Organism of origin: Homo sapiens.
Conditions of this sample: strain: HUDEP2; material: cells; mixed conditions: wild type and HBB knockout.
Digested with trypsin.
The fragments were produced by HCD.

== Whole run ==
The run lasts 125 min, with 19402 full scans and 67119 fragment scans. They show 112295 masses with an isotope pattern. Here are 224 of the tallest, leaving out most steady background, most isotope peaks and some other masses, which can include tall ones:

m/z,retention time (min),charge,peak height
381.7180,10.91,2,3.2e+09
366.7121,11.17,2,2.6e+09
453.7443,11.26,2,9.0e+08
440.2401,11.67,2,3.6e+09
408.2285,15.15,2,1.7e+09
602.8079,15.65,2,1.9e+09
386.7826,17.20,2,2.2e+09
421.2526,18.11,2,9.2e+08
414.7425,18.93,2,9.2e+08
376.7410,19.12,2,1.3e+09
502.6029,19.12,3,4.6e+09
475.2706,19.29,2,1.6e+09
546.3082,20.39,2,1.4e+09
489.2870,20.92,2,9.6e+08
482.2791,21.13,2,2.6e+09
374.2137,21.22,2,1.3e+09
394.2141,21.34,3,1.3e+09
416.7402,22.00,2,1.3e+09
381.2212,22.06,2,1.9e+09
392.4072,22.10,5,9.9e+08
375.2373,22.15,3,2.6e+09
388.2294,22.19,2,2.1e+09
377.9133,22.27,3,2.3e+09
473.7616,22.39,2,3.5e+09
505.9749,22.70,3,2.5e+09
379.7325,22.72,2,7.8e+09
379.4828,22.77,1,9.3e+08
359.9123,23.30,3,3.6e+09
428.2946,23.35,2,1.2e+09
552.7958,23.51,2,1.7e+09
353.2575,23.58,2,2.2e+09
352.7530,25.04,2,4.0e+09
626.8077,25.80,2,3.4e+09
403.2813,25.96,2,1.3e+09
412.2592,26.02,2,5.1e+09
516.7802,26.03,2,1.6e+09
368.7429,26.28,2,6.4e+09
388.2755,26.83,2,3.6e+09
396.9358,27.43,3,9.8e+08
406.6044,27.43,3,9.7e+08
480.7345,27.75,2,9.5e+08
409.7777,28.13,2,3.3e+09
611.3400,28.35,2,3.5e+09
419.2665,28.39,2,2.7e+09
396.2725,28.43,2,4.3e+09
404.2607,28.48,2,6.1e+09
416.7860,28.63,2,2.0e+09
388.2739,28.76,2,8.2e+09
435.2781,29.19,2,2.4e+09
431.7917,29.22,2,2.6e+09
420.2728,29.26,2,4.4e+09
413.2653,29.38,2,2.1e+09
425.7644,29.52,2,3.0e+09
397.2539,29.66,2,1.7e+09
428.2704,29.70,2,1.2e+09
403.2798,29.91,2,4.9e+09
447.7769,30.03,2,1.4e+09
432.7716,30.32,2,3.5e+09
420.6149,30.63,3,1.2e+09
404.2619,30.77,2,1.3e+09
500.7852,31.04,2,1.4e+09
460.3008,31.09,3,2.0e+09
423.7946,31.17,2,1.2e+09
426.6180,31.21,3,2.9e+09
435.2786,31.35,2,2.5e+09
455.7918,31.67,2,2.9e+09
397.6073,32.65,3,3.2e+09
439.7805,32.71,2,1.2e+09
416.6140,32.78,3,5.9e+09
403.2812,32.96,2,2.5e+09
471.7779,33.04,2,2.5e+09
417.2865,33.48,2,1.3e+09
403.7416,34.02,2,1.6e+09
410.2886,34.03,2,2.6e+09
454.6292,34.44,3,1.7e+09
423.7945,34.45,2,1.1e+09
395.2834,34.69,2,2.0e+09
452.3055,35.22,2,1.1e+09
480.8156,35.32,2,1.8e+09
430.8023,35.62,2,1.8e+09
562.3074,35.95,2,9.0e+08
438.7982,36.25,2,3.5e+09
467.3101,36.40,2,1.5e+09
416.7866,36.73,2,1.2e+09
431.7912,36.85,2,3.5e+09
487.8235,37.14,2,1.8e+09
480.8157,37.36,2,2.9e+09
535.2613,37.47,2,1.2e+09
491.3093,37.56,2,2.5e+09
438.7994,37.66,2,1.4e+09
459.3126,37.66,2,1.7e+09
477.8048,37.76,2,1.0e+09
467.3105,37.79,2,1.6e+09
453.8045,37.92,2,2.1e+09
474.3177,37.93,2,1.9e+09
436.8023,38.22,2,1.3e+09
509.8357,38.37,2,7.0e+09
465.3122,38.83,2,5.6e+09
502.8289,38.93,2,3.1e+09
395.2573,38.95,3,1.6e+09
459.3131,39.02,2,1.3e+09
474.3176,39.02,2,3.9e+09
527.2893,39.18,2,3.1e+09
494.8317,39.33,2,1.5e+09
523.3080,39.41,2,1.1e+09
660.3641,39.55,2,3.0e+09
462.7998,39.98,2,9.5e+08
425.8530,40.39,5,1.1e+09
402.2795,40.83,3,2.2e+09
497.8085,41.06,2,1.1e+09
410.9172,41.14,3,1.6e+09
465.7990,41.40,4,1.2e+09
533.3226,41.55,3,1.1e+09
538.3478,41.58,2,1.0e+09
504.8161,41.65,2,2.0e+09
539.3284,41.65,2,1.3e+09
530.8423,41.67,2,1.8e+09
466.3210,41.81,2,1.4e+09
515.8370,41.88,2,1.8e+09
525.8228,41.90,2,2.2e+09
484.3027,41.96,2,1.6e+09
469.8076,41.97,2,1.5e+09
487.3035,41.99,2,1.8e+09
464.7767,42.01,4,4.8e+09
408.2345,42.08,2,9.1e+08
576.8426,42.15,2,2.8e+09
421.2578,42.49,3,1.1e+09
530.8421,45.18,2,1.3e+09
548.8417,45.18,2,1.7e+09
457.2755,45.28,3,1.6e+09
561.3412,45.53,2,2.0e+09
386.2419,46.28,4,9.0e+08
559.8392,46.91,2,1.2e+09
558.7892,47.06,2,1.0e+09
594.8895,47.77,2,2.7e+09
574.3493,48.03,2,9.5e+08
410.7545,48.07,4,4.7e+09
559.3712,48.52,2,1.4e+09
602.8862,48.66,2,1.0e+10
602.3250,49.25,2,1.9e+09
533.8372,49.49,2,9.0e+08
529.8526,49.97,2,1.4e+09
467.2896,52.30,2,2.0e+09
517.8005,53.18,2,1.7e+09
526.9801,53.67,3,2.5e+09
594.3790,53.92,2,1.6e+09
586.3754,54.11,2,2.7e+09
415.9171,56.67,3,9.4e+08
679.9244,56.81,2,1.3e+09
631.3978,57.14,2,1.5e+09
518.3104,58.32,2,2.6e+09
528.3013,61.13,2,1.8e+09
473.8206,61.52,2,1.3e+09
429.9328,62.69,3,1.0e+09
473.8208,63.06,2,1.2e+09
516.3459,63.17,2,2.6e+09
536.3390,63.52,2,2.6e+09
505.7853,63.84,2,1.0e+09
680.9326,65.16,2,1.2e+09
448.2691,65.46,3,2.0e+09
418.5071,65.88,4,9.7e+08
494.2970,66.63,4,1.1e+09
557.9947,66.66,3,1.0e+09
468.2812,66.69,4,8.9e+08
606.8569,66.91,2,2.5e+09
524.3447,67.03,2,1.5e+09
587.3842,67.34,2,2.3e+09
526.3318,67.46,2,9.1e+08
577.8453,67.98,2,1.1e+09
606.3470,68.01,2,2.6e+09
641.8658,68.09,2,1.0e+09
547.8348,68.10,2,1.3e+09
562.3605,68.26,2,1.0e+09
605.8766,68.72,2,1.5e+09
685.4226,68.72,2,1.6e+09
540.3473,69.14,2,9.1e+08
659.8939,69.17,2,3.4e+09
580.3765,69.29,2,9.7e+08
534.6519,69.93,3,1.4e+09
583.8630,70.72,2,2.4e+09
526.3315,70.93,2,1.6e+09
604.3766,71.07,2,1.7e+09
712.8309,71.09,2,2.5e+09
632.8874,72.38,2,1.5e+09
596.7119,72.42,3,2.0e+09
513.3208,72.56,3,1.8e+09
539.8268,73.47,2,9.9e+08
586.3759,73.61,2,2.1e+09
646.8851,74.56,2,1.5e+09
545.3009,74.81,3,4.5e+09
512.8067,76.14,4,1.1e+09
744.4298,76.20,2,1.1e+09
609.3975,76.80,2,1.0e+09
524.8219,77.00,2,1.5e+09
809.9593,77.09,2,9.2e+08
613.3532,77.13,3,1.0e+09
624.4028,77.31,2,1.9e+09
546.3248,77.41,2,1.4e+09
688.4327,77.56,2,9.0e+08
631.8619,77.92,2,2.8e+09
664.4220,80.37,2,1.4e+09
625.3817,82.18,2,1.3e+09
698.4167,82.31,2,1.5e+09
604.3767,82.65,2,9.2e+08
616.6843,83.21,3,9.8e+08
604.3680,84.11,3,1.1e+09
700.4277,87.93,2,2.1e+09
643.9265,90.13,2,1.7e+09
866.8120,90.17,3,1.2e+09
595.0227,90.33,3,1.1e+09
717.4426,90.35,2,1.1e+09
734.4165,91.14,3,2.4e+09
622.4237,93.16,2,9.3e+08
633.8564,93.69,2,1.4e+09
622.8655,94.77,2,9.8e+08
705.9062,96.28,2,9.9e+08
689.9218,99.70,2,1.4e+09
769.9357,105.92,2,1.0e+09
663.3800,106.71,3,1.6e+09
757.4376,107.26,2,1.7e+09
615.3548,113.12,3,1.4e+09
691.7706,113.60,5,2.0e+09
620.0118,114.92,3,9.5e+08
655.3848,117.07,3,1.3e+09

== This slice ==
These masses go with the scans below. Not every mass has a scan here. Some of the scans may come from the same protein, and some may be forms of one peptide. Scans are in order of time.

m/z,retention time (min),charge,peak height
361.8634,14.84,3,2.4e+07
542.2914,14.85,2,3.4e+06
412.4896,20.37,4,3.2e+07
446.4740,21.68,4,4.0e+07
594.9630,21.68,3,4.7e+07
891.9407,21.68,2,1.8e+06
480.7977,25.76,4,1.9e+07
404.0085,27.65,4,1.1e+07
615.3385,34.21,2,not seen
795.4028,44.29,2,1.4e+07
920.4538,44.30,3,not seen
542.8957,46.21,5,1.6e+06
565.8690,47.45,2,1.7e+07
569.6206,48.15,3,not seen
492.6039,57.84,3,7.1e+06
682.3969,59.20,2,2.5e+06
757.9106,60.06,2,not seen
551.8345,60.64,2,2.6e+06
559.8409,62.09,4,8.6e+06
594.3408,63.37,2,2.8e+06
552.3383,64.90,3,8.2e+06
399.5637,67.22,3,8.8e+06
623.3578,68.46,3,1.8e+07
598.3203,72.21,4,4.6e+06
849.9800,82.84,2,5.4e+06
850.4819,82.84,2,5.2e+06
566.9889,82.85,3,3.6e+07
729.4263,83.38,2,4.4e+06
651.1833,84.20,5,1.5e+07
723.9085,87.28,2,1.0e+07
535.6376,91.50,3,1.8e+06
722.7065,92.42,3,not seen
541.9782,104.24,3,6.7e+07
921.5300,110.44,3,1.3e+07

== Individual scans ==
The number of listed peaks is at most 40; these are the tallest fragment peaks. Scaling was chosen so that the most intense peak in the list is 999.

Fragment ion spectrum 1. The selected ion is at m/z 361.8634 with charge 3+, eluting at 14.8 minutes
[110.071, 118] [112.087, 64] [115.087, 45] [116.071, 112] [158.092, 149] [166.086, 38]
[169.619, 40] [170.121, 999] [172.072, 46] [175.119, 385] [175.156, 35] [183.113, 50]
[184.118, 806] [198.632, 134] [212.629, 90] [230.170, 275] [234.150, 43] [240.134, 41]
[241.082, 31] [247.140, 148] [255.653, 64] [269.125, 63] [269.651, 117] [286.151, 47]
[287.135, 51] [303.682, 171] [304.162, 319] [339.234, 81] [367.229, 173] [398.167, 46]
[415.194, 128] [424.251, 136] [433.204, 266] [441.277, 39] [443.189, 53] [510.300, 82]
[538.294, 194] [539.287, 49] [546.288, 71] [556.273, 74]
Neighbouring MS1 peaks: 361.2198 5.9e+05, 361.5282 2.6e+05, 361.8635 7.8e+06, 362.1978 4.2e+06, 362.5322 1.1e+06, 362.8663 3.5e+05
Peaks accounted for:
175.12,y1
304.16,y2
433.20,y3
546.29,y4
367.23,b1
184.12,b1 2+
424.25,b2
212.63,b2 2+
538.29,b3
269.65,b3 2+
158.09,y1-NH3
286.15,y2-H2O
287.14,y2-NH3
415.19,y3-H2O
339.23,a1
510.30,a3
172.07,internal GN
110.07,imm. H
112.09,imm. R-NH3
230.17,whole tag
Ranking:
1) [+229.1629]-HGNIEER | 0.99

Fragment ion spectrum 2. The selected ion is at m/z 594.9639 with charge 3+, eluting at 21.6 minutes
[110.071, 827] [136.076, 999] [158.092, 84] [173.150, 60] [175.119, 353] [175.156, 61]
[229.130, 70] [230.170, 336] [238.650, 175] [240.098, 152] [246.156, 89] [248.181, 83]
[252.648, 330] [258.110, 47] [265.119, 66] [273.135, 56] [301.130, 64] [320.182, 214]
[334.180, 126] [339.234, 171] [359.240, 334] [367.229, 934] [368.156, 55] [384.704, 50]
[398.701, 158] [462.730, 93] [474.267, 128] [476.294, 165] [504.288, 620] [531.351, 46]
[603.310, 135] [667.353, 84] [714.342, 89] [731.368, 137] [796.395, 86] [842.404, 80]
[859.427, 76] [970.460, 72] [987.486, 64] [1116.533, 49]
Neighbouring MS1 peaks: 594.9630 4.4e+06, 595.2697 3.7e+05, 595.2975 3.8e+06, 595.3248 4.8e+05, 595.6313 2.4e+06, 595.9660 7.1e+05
Peaks accounted for:
175.12,y1
246.16,y2
359.24,y3
474.27,y4
603.31,y5
731.37,y6
859.43,y7
987.49,y8
1116.53,y9
367.23,b1
504.29,b2
252.65,b2 2+
667.35,b3
334.18,b3 2+
796.40,b4
398.70,b4 2+
462.73,b5 2+
158.09,y1-NH3
229.13,y2-NH3
714.34,y6-NH3
842.40,y7-NH3
970.46,y8-NH3
339.23,a1
476.29,a2
240.10,internal EQ-H2O
258.11,internal EQ
273.14,internal HY-CO
301.13,internal HY
110.07,imm. H
136.08,imm. Y
230.17,whole tag
Ranking:
1) [+229.1629]-HHYEQQQEDLAR | 0.99

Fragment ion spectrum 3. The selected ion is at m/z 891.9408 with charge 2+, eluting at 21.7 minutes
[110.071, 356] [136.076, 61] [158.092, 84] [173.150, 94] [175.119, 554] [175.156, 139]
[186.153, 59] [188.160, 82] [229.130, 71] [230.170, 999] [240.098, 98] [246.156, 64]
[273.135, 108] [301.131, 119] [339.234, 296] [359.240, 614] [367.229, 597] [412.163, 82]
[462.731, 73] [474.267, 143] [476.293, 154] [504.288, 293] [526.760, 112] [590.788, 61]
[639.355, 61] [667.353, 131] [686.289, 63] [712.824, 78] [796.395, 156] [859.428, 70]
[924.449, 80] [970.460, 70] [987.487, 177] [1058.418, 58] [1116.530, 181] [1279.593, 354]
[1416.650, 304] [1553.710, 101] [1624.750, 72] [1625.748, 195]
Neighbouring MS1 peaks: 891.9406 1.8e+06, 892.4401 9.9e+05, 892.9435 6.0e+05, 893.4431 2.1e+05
The same neutral mass as scan 2, at another charge and at about the same time. Shared peaks include that scan's b4, y1, y2, y3, y4, y7, y8 and y9.
Peaks accounted for:
175.12,y1
246.16,y2
359.24,y3
474.27,y4
859.43,y7
987.49,y8
1116.53,y9
1279.59,y10
1416.65,y11
367.23,b1
504.29,b2
667.35,b3
796.40,b4
924.45,b5
526.76,b6 2+
590.79,b7 2+
712.82,b9 2+
158.09,y1-NH3
229.13,y2-NH3
970.46,y8-NH3
339.23,a1
476.29,a2
639.36,a3
273.14,internal HY-CO
301.13,internal HY
110.07,imm. H
136.08,imm. Y
230.17,whole tag
Ranking:
1) [+229.1629]-HHYEQQQEDLAR | 0.99

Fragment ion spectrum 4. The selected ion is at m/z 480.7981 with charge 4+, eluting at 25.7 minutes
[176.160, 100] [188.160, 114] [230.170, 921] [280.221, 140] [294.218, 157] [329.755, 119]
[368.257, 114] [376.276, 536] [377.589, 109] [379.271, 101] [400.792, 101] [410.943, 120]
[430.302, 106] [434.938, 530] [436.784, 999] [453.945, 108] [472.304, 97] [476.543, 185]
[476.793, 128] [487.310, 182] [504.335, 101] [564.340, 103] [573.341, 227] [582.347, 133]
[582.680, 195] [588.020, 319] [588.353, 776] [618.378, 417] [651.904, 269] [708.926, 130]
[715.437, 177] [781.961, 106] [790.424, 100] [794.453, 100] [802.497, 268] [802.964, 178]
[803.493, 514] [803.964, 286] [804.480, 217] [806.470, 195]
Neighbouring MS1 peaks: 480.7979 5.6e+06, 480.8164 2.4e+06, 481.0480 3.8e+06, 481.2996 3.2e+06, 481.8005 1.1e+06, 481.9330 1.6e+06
Peaks accounted for:
376.28,y1
504.34,y2
618.38,y4
790.42,y6
294.22,b1 2+
377.59,b4 3+
651.90,b6 2+
434.94,b6 3+
453.95,b7 3+
708.93,b8 2+
487.31,y2-NH3
476.54,precursor-NH3 4+
230.17,whole tag
476.79,precursor-NH3 4+ M+1
Ranking:
1) [+229.1629]-K[+229.1629]K[+229.1629]GEGDGGQK[+229.1629] | 0.99

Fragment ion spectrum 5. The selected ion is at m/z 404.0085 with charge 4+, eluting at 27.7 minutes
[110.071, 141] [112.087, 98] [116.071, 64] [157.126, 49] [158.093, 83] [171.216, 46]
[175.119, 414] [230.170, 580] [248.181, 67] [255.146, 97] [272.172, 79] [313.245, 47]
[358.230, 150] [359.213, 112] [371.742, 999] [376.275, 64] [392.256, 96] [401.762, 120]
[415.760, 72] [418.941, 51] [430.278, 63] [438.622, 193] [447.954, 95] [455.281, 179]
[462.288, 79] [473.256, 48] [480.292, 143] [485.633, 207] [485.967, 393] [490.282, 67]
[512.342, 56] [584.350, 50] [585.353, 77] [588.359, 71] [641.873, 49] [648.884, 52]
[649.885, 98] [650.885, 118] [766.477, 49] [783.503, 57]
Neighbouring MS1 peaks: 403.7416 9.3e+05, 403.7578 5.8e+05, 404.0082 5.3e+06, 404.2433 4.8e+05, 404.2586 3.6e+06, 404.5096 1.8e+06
Peaks accounted for:
175.12,y1
272.17,y2
783.50,y5
392.26,y5 2+
418.94,y7 3+
359.21,b1
473.26,b2
415.76,b3 2+
447.95,b6 3+
158.09,y1-NH3
255.15,y2-NH3
766.48,y5-NH3
455.28,b4-H2O 2+
512.34,internal K[+229.1629]PG
112.09,imm. R-NH3
230.17,whole tag
Ranking:
1) [+229.1629]-ENK[+229.1629]PGK[+229.1629]PR | 0.98

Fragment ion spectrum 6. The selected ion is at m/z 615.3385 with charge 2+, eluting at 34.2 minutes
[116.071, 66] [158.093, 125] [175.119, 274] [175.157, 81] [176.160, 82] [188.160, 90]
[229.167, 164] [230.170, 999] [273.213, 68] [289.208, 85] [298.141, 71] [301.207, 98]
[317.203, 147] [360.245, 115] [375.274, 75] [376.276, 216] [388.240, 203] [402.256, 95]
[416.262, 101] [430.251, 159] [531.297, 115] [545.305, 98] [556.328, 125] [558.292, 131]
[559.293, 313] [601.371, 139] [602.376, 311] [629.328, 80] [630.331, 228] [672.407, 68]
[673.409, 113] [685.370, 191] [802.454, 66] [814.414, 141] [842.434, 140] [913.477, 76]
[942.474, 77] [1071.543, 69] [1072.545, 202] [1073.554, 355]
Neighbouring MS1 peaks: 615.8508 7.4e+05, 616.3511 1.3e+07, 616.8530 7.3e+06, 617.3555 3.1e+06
Peaks accounted for:
175.12,y1
416.26,y3
545.31,y4
842.43,y7
913.48,y8
317.20,b1
388.24,b2
556.33,b4
685.37,b5
814.41,b6
942.47,b7
158.09,y1-NH3
289.21,a1
360.25,a2
298.14,internal PAE
230.17,whole tag
Ranking:
1) [+229.1629]-SAPAEEQLR | 0.99

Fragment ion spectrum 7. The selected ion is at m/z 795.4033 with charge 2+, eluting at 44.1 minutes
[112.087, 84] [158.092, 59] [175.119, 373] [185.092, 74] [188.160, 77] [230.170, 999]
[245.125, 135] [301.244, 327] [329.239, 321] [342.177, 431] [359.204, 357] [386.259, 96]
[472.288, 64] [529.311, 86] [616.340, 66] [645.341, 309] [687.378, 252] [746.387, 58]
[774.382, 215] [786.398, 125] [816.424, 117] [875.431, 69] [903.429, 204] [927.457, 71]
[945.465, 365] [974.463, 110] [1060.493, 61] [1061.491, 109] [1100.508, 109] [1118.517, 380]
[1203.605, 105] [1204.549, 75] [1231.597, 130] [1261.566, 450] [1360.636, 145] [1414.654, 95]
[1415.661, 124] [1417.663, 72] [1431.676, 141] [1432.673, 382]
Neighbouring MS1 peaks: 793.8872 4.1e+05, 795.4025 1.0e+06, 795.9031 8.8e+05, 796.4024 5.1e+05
Peaks accounted for:
175.12,y1
359.20,y3
472.29,y4
529.31,y5
616.34,y6
687.38,y7
816.42,y8
945.47,y9
1060.49,y10
1204.55,y12
1261.57,y13
329.24,b1
386.26,b2
645.34,b5
774.38,b6
903.43,b7
974.46,b8
1061.49,b9
1118.52,b10
1231.60,b11
158.09,y1-NH3
245.13,y2-NH3
342.18,y3-NH3
927.46,y9-H2O
1100.51,b10-H2O
301.24,a1
746.39,a6
875.43,a7
1203.61,a11
786.40,precursor-H2O 2+
185.09,internal PS
112.09,imm. R-NH3
230.17,whole tag
Ranking:
1) [+229.1629]-VGGSDEEASGIPSR | 0.99

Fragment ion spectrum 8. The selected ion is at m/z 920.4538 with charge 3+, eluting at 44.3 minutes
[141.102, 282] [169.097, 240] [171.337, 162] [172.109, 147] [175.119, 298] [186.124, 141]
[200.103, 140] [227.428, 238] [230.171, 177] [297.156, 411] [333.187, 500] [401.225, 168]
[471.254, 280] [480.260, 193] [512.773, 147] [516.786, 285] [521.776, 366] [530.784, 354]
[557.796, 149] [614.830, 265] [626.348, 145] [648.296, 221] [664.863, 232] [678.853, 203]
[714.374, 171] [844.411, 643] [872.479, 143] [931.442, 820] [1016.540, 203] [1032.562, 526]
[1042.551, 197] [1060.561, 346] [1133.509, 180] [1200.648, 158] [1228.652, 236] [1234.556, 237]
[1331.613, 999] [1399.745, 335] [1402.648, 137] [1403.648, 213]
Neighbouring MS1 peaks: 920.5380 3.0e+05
Peaks accounted for:
175.12,y1
333.19,y3
648.30,y6
844.41,y8
931.44,y9
1133.51,y11
1234.56,y12
1331.61,y13
1402.65,y14
401.23,b6 2+
872.48,b7
480.26,b8 2+
1060.56,b9
530.78,b9 2+
1228.65,b11
614.83,b11 2+
678.85,b12 2+
714.37,b13 2+
626.35,b4-NH3
471.25,b8-H2O 2+
1042.55,b9-H2O
521.78,b9-H2O 2+
1032.56,a9
1200.65,a11
141.10,internal PA-CO
169.10,internal PA
172.11,internal AQ-CO
200.10,internal AQ
297.16,internal PAQ
230.17,whole tag
1403.65,y14 M+1
Ranking:
1) [+229.1629]-RDAAASASTPAQAPTSDSPVAEDASR with an M+1 precursor | 0.99

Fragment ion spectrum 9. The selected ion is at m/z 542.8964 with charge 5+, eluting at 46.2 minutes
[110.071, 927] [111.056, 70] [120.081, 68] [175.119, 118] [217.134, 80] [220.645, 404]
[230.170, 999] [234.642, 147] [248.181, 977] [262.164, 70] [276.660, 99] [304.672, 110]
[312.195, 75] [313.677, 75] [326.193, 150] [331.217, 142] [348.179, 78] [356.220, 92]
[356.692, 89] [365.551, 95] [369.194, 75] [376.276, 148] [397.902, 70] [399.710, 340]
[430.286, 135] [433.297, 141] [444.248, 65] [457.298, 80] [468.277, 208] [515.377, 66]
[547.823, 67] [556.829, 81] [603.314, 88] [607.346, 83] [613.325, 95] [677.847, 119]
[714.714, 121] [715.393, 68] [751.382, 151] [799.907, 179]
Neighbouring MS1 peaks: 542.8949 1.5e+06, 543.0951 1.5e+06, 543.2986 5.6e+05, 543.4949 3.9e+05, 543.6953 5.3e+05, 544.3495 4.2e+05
Peaks accounted for: nothing assigned
Ranking: no confident match

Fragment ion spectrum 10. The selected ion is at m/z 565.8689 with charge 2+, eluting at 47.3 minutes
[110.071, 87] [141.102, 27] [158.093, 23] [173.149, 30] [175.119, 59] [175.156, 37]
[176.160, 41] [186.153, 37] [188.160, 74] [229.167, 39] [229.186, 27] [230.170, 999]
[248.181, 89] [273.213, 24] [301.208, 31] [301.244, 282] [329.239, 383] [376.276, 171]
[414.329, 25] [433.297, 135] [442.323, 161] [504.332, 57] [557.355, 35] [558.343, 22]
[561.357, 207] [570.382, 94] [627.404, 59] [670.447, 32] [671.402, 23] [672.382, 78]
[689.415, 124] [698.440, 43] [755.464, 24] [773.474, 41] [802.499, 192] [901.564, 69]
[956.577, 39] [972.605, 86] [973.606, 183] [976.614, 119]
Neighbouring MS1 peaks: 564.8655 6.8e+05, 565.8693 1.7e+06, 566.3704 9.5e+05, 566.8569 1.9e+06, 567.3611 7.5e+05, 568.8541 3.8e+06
Peaks accounted for:
376.28,y1
433.30,y2
504.33,y3
561.36,y4
689.42,y5
802.50,y6
329.24,b1
442.32,b2
570.38,b3
627.40,b4
698.44,b5
755.46,b6
301.24,a1
414.33,a2
670.45,a5
557.36,precursor-NH3 2+
230.17,whole tag
Ranking:
1) [+229.1629]-VIQGAGK[+229.1629] | 0.99

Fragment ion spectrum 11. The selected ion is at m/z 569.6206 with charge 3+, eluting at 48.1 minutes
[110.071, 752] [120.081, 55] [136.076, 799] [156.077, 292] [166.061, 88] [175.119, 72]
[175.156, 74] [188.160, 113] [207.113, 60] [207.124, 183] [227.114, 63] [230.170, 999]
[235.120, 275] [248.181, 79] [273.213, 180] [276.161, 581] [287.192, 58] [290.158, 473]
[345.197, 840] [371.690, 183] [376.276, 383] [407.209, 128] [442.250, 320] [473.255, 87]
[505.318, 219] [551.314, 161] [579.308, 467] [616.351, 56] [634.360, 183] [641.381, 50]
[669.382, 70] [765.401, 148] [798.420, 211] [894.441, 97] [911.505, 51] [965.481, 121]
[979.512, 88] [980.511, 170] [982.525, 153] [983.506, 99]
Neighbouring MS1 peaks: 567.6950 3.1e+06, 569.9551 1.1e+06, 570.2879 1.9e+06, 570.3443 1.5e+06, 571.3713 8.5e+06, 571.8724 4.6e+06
Peaks accounted for:
376.28,y1
505.32,y2
634.36,y3
765.40,y4
894.44,y5
965.48,y6
345.20,b1
442.25,b2
579.31,b3
290.16,b3 2+
371.69,b4 2+
407.21,b5 2+
616.35,y3-H2O
551.31,a3
207.12,internal PH-CO
235.12,internal PH
110.07,imm. H
136.08,imm. Y
230.17,whole tag
Ranking:
1) [+229.1629]-DPHYAEMEEK[+229.1629] | 0.99

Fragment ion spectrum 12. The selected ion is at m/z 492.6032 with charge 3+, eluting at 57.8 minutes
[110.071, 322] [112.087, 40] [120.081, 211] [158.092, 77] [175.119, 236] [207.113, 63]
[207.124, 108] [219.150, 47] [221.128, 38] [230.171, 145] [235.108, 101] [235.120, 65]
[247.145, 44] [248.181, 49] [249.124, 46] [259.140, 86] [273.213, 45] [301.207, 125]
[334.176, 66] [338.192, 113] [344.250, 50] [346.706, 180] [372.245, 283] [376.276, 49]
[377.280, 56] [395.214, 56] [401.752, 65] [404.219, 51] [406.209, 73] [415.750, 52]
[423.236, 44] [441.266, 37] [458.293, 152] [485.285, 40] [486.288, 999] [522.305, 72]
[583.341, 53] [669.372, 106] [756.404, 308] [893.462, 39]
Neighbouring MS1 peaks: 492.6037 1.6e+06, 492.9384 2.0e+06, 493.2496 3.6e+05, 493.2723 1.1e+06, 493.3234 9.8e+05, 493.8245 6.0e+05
Peaks accounted for:
175.12,y1
423.24,y3
522.31,y4
669.37,y5
756.40,y6
893.46,y7
301.21,b1
372.25,b2
486.29,b3
583.34,b4
404.22,b6 2+
158.09,y1-NH3
259.14,y2-NH3
406.21,y3-NH3
395.21,b6-H2O 2+
273.21,a1
344.25,a2
458.29,a3
207.11,internal SF-CO
207.12,internal PH-CO
219.15,internal FV-CO
221.13,internal FT-CO
235.11,internal SF
235.12,internal PH
247.15,internal FV
249.12,internal FT
334.18,internal SFV
110.07,imm. H
112.09,imm. R-NH3
120.08,imm. F
230.17,whole tag
Ranking:
1) [+229.1629]-AANPHSFVFTR | 0.99

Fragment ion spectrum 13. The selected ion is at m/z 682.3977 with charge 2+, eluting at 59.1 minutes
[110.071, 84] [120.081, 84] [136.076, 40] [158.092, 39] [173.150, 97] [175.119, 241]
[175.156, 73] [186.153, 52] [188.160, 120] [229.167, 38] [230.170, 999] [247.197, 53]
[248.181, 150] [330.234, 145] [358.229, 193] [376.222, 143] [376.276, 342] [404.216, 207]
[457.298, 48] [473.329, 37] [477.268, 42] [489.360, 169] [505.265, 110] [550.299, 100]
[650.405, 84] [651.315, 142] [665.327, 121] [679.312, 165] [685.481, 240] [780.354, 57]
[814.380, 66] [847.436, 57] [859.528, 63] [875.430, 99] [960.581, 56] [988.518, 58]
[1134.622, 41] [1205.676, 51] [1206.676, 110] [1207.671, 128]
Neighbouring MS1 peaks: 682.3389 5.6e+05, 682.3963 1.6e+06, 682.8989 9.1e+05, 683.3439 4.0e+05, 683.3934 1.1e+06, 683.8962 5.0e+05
Peaks accounted for:
376.28,y1
489.36,y2
685.48,y4
859.53,y5
960.58,y6
404.22,b1
505.27,b2
679.31,b3
875.43,b5
988.52,b6
376.22,a1
477.27,a2
651.32,a3
847.44,a5
230.17,whole tag
Ranking:
1) [+229.1629]-C[+71.0371]TC[+71.0371]PVLK[+229.1629] | 0.90

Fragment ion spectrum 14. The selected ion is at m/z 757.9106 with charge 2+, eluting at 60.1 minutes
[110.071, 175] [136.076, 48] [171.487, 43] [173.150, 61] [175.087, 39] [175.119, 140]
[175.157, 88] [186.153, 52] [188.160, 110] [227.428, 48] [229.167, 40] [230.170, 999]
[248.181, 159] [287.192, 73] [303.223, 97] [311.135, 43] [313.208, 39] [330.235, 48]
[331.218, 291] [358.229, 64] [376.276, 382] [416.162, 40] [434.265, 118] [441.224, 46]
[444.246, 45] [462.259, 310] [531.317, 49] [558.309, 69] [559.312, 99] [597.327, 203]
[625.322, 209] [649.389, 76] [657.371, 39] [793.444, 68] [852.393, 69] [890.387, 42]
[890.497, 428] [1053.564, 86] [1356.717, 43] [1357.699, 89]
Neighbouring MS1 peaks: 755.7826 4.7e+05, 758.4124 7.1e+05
Peaks accounted for:
376.28,y1
649.39,y3
793.44,y5
890.50,y6
1053.56,y7
331.22,b1
462.26,b2
625.32,b3
444.25,b2-H2O
303.22,a1
434.27,a2
597.33,a3
416.16,internal PGSC[+71.0371]
136.08,imm. Y
230.17,whole tag
Ranking:
1) [+229.1629]-TMYPGSC[+71.0371]VK[+229.1629] | 0.90

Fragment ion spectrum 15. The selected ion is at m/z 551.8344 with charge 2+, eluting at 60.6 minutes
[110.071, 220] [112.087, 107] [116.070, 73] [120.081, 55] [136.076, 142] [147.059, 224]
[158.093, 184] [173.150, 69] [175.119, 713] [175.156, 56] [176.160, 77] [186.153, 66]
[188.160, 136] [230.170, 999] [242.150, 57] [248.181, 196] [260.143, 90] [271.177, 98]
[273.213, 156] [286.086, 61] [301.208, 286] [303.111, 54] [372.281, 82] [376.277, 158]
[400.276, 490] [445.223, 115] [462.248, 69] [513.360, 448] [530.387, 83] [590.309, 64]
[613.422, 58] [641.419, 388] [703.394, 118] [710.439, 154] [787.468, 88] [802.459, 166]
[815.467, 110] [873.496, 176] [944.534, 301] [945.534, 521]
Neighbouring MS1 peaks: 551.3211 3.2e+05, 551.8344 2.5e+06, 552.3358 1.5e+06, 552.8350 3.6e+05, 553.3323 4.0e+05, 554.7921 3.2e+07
Peaks accounted for:
175.12,y1
462.25,y3
590.31,y4
703.39,y5
802.46,y6
301.21,b1
400.28,b2
513.36,b3
641.42,b4
815.47,b5
158.09,y1-NH3
271.18,y2-NH3
445.22,y3-NH3
273.21,a1
372.28,a2
613.42,a4
787.47,a5
242.15,internal IQ
303.11,internal QC[+71.0371]
112.09,imm. R-NH3
230.17,whole tag
Ranking:
1) [+229.1629]-AVIQC[+71.0371]LR | 0.90

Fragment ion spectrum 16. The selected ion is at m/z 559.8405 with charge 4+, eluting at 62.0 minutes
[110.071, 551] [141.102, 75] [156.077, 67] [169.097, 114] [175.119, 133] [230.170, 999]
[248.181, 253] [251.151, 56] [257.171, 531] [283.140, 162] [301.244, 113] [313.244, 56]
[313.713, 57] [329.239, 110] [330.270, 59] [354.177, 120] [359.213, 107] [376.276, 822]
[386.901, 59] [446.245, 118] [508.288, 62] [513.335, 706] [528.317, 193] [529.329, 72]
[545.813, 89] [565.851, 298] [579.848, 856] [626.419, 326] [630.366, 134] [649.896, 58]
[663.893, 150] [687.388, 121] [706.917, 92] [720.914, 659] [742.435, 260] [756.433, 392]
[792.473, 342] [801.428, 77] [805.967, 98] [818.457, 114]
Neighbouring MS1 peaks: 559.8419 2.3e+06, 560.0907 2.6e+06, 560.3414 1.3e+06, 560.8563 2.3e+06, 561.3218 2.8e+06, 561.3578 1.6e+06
Peaks accounted for:
376.28,y1
513.34,y2
257.17,y2 2+
626.42,y3
313.71,y3 2+
359.21,b1
446.25,b2
630.37,b4
687.39,b5
801.43,b6
579.85,b7 2+
663.89,b9 2+
720.91,b10 2+
756.43,b11 2+
805.97,b12 2+
141.10,internal PA-CO
169.10,internal PA
251.15,internal LH
283.14,internal PAN
354.18,internal PANA
529.33,internal GNK[+229.1629]
110.07,imm. H
230.17,whole tag
Ranking:
1) [+229.1629]-ESLAGNK[+229.1629]PANAVLHK[+229.1629] | 0.99

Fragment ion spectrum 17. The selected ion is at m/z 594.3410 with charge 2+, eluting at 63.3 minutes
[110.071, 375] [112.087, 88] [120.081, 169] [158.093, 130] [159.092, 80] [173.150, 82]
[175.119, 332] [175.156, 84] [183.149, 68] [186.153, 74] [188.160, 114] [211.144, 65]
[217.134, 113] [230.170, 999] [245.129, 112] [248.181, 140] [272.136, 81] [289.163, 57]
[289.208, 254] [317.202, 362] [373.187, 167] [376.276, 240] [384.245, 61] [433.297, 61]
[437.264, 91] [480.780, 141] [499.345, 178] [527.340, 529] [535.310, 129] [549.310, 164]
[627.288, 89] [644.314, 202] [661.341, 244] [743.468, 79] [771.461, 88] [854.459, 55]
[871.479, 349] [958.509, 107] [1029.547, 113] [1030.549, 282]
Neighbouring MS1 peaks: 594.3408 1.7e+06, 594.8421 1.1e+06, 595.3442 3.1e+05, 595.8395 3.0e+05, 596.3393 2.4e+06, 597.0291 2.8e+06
Peaks accounted for:
175.12,y1
289.16,y2
661.34,y5
871.48,y7
317.20,b1
527.34,b3
771.46,b5
158.09,y1-NH3
272.14,y2-NH3
644.31,y5-NH3
854.46,y7-NH3
289.21,a1
499.35,a3
743.47,a5
183.15,internal PL-CO
211.14,internal PL
217.13,internal PF-CO
245.13,internal PF
373.19,internal PFQ
112.09,imm. R-NH3
120.08,imm. F
230.17,whole tag
Ranking:
1) [+229.1629]-SPLPFQNR | 0.99

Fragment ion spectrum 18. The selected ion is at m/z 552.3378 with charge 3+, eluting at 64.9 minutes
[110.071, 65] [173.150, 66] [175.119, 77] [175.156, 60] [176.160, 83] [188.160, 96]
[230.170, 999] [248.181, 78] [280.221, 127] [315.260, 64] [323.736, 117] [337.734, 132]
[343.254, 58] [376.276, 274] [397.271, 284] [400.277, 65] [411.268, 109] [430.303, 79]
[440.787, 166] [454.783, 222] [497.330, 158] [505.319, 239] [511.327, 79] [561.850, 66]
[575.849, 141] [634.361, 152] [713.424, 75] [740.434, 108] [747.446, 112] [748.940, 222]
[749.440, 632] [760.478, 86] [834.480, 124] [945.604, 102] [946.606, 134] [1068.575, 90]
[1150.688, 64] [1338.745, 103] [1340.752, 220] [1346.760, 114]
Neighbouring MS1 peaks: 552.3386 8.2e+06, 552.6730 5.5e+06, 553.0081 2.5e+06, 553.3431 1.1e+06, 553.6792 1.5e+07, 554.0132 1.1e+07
Peaks accounted for:
376.28,y1
505.32,y2
634.36,y3
747.45,y4
834.48,y5
1068.58,y7
337.73,b2 2+
411.27,b3 2+
454.78,b4 2+
511.33,b5 2+
1150.69,b6
575.85,b6 2+
230.17,whole tag
Ranking:
1) [+229.1629]-K[+229.1629]SFSLEEK[+229.1629] | 0.99

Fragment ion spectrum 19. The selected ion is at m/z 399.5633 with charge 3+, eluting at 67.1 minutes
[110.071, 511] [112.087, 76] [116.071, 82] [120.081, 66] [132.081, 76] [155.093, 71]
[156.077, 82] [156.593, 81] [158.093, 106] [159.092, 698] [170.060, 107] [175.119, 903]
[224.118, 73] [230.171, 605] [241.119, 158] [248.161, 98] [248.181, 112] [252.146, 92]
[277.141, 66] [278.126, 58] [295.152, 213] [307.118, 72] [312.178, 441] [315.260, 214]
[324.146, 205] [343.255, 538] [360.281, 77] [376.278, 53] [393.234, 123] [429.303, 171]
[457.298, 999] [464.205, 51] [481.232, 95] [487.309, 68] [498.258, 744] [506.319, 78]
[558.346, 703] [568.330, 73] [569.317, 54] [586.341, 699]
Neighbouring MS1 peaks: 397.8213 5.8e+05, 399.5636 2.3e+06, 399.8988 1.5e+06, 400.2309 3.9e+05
Peaks accounted for:
175.12,y1
312.18,y2
156.59,y2 2+
498.26,y3
343.26,b1
457.30,b2
586.34,b3
158.09,y1-NH3
295.15,y2-NH3
481.23,y3-NH3
241.12,y3-NH3 2+
568.33,b3-H2O
569.32,b3-NH3
315.26,a1
429.30,a2
558.35,a3
324.15,internal WH
110.07,imm. H
112.09,imm. R-NH3
159.09,imm. W
230.17,whole tag
Ranking:
1) [+229.1629]-LNEIWHR | 0.99

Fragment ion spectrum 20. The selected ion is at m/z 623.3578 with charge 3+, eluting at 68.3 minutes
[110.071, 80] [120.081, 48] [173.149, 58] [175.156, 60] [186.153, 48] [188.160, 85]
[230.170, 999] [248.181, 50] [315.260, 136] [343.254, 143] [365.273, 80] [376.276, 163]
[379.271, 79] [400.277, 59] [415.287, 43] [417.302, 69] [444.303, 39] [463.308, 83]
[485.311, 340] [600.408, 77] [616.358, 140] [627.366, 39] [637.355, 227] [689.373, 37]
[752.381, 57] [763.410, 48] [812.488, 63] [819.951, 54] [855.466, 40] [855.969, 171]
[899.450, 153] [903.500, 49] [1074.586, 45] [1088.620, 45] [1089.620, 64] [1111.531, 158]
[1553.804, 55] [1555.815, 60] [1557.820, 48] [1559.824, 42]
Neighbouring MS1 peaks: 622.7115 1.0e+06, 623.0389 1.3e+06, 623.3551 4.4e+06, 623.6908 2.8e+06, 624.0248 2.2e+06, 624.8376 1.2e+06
Peaks accounted for:
376.28,y1
463.31,y2
637.36,y3
752.38,y4
899.45,y5
1111.53,y7
763.41,y9 2+
343.25,b1
400.28,b2
379.27,b3 2+
485.31,b5 2+
616.36,b7 2+
315.26,a1
415.29,internal GK[+229.1629]
627.37,internal GK[+229.1629]PD
120.08,imm. F
230.17,whole tag
Ranking:
1) [+229.1629]-LGK[+229.1629]PDFDC[+71.0371]SK[+229.1629] | 0.90

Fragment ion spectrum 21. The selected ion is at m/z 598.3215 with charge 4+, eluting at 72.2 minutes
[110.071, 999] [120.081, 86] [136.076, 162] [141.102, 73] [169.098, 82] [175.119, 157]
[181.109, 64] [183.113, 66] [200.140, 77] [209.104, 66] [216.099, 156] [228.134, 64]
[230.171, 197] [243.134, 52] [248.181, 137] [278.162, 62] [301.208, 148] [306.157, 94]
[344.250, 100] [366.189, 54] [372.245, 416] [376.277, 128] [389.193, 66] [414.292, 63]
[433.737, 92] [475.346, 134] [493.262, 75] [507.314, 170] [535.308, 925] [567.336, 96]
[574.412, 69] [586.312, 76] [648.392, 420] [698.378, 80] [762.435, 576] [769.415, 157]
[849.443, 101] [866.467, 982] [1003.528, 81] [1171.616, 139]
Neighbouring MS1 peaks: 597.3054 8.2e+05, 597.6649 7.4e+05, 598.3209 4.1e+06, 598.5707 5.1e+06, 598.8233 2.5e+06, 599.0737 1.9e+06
Peaks accounted for:
175.12,y1
567.34,y5
698.38,y6
769.42,y7
866.47,y8
433.74,y8 2+
1003.53,y9
1171.62,y11
586.31,y11 2+
301.21,b1
372.25,b2
535.31,b3
648.39,b4
762.44,b5
366.19,y3-NH3
849.44,y8-NH3
344.25,a2
507.31,a3
141.10,internal PA-CO
169.10,internal PA
181.11,internal AH-CO
200.14,internal LN-CO
209.10,internal AH
216.10,internal SQ
228.13,internal LN
306.16,internal PAH
110.07,imm. H
136.08,imm. Y
230.17,whole tag
Ranking:
1) [+229.1629]-AAYLNLSQEPAHPAMALHAR | 0.99

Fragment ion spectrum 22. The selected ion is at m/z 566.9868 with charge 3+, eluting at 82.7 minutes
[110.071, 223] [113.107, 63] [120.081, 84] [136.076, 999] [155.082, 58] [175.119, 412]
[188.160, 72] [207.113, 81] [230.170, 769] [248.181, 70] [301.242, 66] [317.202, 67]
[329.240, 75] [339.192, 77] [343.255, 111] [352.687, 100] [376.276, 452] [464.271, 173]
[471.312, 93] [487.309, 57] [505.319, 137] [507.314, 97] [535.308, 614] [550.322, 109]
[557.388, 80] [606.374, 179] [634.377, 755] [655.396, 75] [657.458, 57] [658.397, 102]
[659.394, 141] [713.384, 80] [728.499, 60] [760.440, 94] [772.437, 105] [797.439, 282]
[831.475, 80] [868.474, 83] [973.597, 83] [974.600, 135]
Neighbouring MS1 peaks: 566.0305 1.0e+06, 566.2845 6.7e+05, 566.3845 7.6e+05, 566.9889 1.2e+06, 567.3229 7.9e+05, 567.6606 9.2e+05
Peaks accounted for:
376.28,y1
550.32,y2
713.38,y3
343.26,b1
658.40,b4
772.44,b5
136.08,imm. Y
230.17,whole tag
Ranking:
1) [+229.1629]-IISDNLTYC[+71.0371]K[+229.1629] | 0.90

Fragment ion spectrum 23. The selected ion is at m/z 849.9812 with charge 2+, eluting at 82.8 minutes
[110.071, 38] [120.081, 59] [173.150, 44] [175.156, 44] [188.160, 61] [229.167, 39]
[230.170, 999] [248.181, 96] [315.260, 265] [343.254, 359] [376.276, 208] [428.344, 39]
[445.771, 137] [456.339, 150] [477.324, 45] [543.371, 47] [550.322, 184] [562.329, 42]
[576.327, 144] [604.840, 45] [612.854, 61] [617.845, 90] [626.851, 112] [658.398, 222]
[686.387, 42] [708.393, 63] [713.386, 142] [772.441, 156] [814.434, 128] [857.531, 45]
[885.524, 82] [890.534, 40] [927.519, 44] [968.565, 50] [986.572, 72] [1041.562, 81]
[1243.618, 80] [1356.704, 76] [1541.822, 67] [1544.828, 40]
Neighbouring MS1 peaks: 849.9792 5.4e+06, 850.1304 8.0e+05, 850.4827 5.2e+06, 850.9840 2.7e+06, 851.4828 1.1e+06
Same neutral mass as scan 22, in a different charge state and at about the same time. The peaks in common include that scan's b1, b4, b5, y1, y2 and y3.
Peaks accounted for:
376.28,y1
550.32,y2
713.39,y3
814.43,y4
927.52,y5
1041.56,y6
1243.62,y8
1356.70,y9
343.25,b1
456.34,b2
543.37,b3
658.40,b4
772.44,b5
885.52,b6
986.57,b7
968.57,b7-H2O
315.26,a1
428.34,a2
857.53,a6
230.17,whole tag
Ranking:
1) [+229.1629]-IISDNLTYC[+71.0371]K[+229.1629] | 0.90

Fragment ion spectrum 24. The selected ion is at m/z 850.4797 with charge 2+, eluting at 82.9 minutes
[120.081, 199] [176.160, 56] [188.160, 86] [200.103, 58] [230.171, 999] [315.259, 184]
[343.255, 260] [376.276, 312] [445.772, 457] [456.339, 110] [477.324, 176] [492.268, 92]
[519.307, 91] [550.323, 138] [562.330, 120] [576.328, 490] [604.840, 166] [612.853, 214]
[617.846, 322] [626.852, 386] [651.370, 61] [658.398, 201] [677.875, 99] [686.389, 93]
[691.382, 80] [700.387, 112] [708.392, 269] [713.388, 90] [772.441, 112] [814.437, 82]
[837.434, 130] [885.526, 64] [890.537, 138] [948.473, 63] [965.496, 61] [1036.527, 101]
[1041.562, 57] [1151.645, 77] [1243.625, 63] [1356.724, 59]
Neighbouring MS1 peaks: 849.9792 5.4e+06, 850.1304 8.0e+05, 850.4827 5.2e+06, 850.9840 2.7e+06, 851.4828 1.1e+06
Peaks accounted for:
376.28,y1
550.32,y2
713.39,y3
814.44,y4
1041.56,y6
1243.63,y8
343.26,b1
456.34,b2
658.40,b4
772.44,b5
885.53,b6
315.26,a1
230.17,whole tag
Ranking:
1) [+229.1629]-IISDNLTYC[+71.0371]K[+229.1629] with an M+1 precursor | 0.90

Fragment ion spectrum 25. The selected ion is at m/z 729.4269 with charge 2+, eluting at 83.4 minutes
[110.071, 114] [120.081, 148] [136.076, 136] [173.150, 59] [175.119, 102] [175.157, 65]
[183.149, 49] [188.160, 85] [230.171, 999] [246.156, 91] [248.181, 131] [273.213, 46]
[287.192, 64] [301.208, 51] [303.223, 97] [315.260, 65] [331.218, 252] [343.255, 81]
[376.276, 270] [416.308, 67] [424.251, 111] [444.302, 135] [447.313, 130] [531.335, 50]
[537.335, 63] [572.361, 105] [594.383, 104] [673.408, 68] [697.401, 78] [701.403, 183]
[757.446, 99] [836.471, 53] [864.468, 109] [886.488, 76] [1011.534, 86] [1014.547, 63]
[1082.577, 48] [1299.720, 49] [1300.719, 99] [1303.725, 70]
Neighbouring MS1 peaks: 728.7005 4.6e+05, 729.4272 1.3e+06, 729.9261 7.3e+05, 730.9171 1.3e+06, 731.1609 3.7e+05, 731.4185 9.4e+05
Peaks accounted for:
376.28,y1
447.31,y2
594.38,y3
757.45,y4
886.49,y5
1014.55,y6
331.22,b1
444.30,b2
572.36,b3
701.40,b4
864.47,b5
1011.53,b6
1082.58,b7
303.22,a1
416.31,a2
673.41,a4
836.47,a5
120.08,imm. F
136.08,imm. Y
230.17,whole tag
Ranking:
1) [+229.1629]-TIQEYFAK[+229.1629] | 0.99

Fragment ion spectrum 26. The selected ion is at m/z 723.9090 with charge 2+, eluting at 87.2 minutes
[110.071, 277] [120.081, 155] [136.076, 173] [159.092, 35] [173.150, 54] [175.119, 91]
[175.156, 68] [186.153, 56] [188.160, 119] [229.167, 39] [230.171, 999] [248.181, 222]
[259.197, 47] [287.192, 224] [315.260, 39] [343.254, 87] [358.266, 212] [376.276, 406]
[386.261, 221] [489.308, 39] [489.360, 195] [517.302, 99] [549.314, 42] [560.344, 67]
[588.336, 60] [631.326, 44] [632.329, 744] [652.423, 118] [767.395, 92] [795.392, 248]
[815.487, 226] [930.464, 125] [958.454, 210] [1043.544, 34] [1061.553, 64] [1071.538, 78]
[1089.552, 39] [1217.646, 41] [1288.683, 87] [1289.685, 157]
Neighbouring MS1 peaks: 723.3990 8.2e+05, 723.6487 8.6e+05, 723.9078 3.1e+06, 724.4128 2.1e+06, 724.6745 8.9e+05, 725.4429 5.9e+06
Peaks accounted for:
376.28,y1
489.36,y2
652.42,y3
815.49,y4
1061.55,y6
287.19,b1
386.26,b2
517.30,b3
632.33,b4
795.39,b5
958.45,b6
1071.54,b7
1043.54,y6-H2O
259.20,a1
358.27,a2
489.31,a3
767.40,a5
930.46,a6
136.08,imm. Y
230.17,whole tag
Ranking:
1) [+229.1629]-GVMDYYLK[+229.1629] | 0.99

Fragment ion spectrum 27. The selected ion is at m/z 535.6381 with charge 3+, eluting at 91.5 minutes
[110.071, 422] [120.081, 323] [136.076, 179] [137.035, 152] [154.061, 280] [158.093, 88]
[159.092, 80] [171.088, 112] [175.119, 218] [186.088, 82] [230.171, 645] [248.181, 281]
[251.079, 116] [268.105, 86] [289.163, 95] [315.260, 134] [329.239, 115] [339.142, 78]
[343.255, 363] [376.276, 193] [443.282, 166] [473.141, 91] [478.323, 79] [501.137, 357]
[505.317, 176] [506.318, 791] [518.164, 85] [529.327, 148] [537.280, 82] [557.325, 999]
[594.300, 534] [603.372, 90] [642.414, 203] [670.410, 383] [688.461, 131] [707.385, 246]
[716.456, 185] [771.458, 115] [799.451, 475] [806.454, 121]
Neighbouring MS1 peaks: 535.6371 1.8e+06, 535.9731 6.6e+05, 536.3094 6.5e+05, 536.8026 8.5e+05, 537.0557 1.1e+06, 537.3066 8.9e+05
Peaks accounted for:
175.12,y1
537.28,y4
594.30,y5
707.39,y6
806.45,y7
329.24,b1
443.28,b3
557.33,b4
670.41,b5
799.45,b6
158.09,y1-NH3
529.33,a4
642.41,a5
771.46,a6
120.08,imm. F
230.17,whole tag
Ranking:
1) [+229.1629]-VGGNIEVLGFNTR | 0.99

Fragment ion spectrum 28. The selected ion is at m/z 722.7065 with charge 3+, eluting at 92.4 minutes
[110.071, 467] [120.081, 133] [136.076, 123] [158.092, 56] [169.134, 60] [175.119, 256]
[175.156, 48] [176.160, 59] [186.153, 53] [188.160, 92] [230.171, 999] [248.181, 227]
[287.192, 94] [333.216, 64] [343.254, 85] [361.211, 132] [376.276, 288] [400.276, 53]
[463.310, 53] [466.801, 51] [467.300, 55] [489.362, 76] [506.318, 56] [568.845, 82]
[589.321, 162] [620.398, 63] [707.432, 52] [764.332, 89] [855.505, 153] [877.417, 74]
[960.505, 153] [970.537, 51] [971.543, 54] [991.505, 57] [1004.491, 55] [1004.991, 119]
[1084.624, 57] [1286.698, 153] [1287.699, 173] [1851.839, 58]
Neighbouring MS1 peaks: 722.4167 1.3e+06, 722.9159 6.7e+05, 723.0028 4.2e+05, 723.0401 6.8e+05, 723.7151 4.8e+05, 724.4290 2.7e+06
Peaks accounted for: nothing assigned
Ranking: unassigned

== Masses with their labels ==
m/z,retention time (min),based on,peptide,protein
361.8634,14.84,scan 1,[+229.1629]-HGNIEER,PPFIA1 (or a close relative)
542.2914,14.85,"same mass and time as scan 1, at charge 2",[+229.1629]-HGNIEER,PPFIA1 (or a close relative)
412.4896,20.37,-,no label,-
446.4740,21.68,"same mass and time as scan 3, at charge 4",[+229.1629]-HHYEQQQEDLAR,CHD3 (or a close relative)
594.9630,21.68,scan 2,[+229.1629]-HHYEQQQEDLAR,CHD3 (or a close relative)
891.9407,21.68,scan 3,[+229.1629]-HHYEQQQEDLAR,CHD3 (or a close relative)
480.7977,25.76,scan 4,[+229.1629]-K[+229.1629]K[+229.1629]GEGDGGQK[+229.1629],CHD3
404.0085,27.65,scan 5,[+229.1629]-ENK[+229.1629]PGK[+229.1629]PR,CHD3
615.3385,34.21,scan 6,[+229.1629]-SAPAEEQLR,PINX1
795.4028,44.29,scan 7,[+229.1629]-VGGSDEEASGIPSR,PPAN
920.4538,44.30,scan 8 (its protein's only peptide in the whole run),[+229.1629]-RDAAASASTPAQAPTSDSPVAEDASR with an M+1 precursor,GFER (rests on one peptide)
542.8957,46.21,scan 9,no label,-
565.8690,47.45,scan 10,[+229.1629]-VIQGAGK[+229.1629],ZBTB7A
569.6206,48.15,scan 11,[+229.1629]-DPHYAEMEEK[+229.1629],CHD3
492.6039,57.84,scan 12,[+229.1629]-AANPHSFVFTR,PPAN
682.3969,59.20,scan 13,[+229.1629]-C[+71.0371]TC[+71.0371]PVLK[+229.1629],CHD3
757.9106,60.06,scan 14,[+229.1629]-TMYPGSC[+71.0371]VK[+229.1629],AKAP9
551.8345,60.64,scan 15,[+229.1629]-AVIQC[+71.0371]LR,AKAP9
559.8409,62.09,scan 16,[+229.1629]-ESLAGNK[+229.1629]PANAVLHK[+229.1629],CHD3 (or a close relative)
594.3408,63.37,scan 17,[+229.1629]-SPLPFQNR,AKAP9
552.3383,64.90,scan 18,[+229.1629]-K[+229.1629]SFSLEEK[+229.1629],PINX1
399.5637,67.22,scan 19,[+229.1629]-LNEIWHR,CHD3
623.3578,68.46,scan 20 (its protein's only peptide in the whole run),[+229.1629]-LGK[+229.1629]PDFDC[+71.0371]SK[+229.1629],GFER (rests on one peptide)
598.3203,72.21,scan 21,[+229.1629]-AAYLNLSQEPAHPAMALHAR,CHD3
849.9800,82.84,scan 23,[+229.1629]-IISDNLTYC[+71.0371]K[+229.1629],NOP58
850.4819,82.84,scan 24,[+229.1629]-IISDNLTYC[+71.0371]K[+229.1629] with an M+1 precursor,NOP58
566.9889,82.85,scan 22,[+229.1629]-IISDNLTYC[+71.0371]K[+229.1629],NOP58
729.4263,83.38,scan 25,[+229.1629]-TIQEYFAK[+229.1629],PINX1
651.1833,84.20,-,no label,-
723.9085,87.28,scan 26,[+229.1629]-GVMDYYLK[+229.1629],ZBTB7A
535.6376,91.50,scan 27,[+229.1629]-VGGNIEVLGFNTR,CHD3
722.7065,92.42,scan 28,no label,-
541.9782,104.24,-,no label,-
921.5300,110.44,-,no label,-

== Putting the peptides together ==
- Scans 2, 3, 4, 5, 11, 13, 16, 19, 21 and 27: 9 peptides of Chromodomain-helicase-DNA-binding protein 3 (CHD3, Q12873). These scans cover residues 59-66, 119-128, 500-506, 611-620, 1324-1335, 1403-1415, 1736-1742, 1813-1832 and 1849-1863 of its 2000 residues. 2 of the peptides could also come from a close relative.
- Scans 6, 18 and 25: 3 peptides of PIN2/TERF1-interacting telomerase inhibitor 1 (PINX1, Q96BK5). These scans cover residues 109-116, 177-184 and 254-262 of its 328 residues.
- Scans 7 and 12: 2 peptides of Suppressor of SWI4 1 homolog (PPAN, Q9NQ55). These scans cover residues 26-36 and 356-369 of its 473 residues.
- Scans 8 and 20: 2 peptides of FAD-linked sulfhydryl oxidase ALR (GFER, P55789). These scans cover residues 42-67 and 181-190 of its 205 residues.
- Scans 10 and 26: 2 peptides of Zinc finger and BTB domain-containing protein 7A (ZBTB7A, O95365). These scans cover residues 347-354 and 390-396 of its 584 residues.
- Scans 14, 15 and 17: 3 peptides of A-kinase anchor protein 9 (AKAP9, Q99996). These scans cover residues 1399-1407, 2873-2879 and 3842-3849 of its 3907 residues.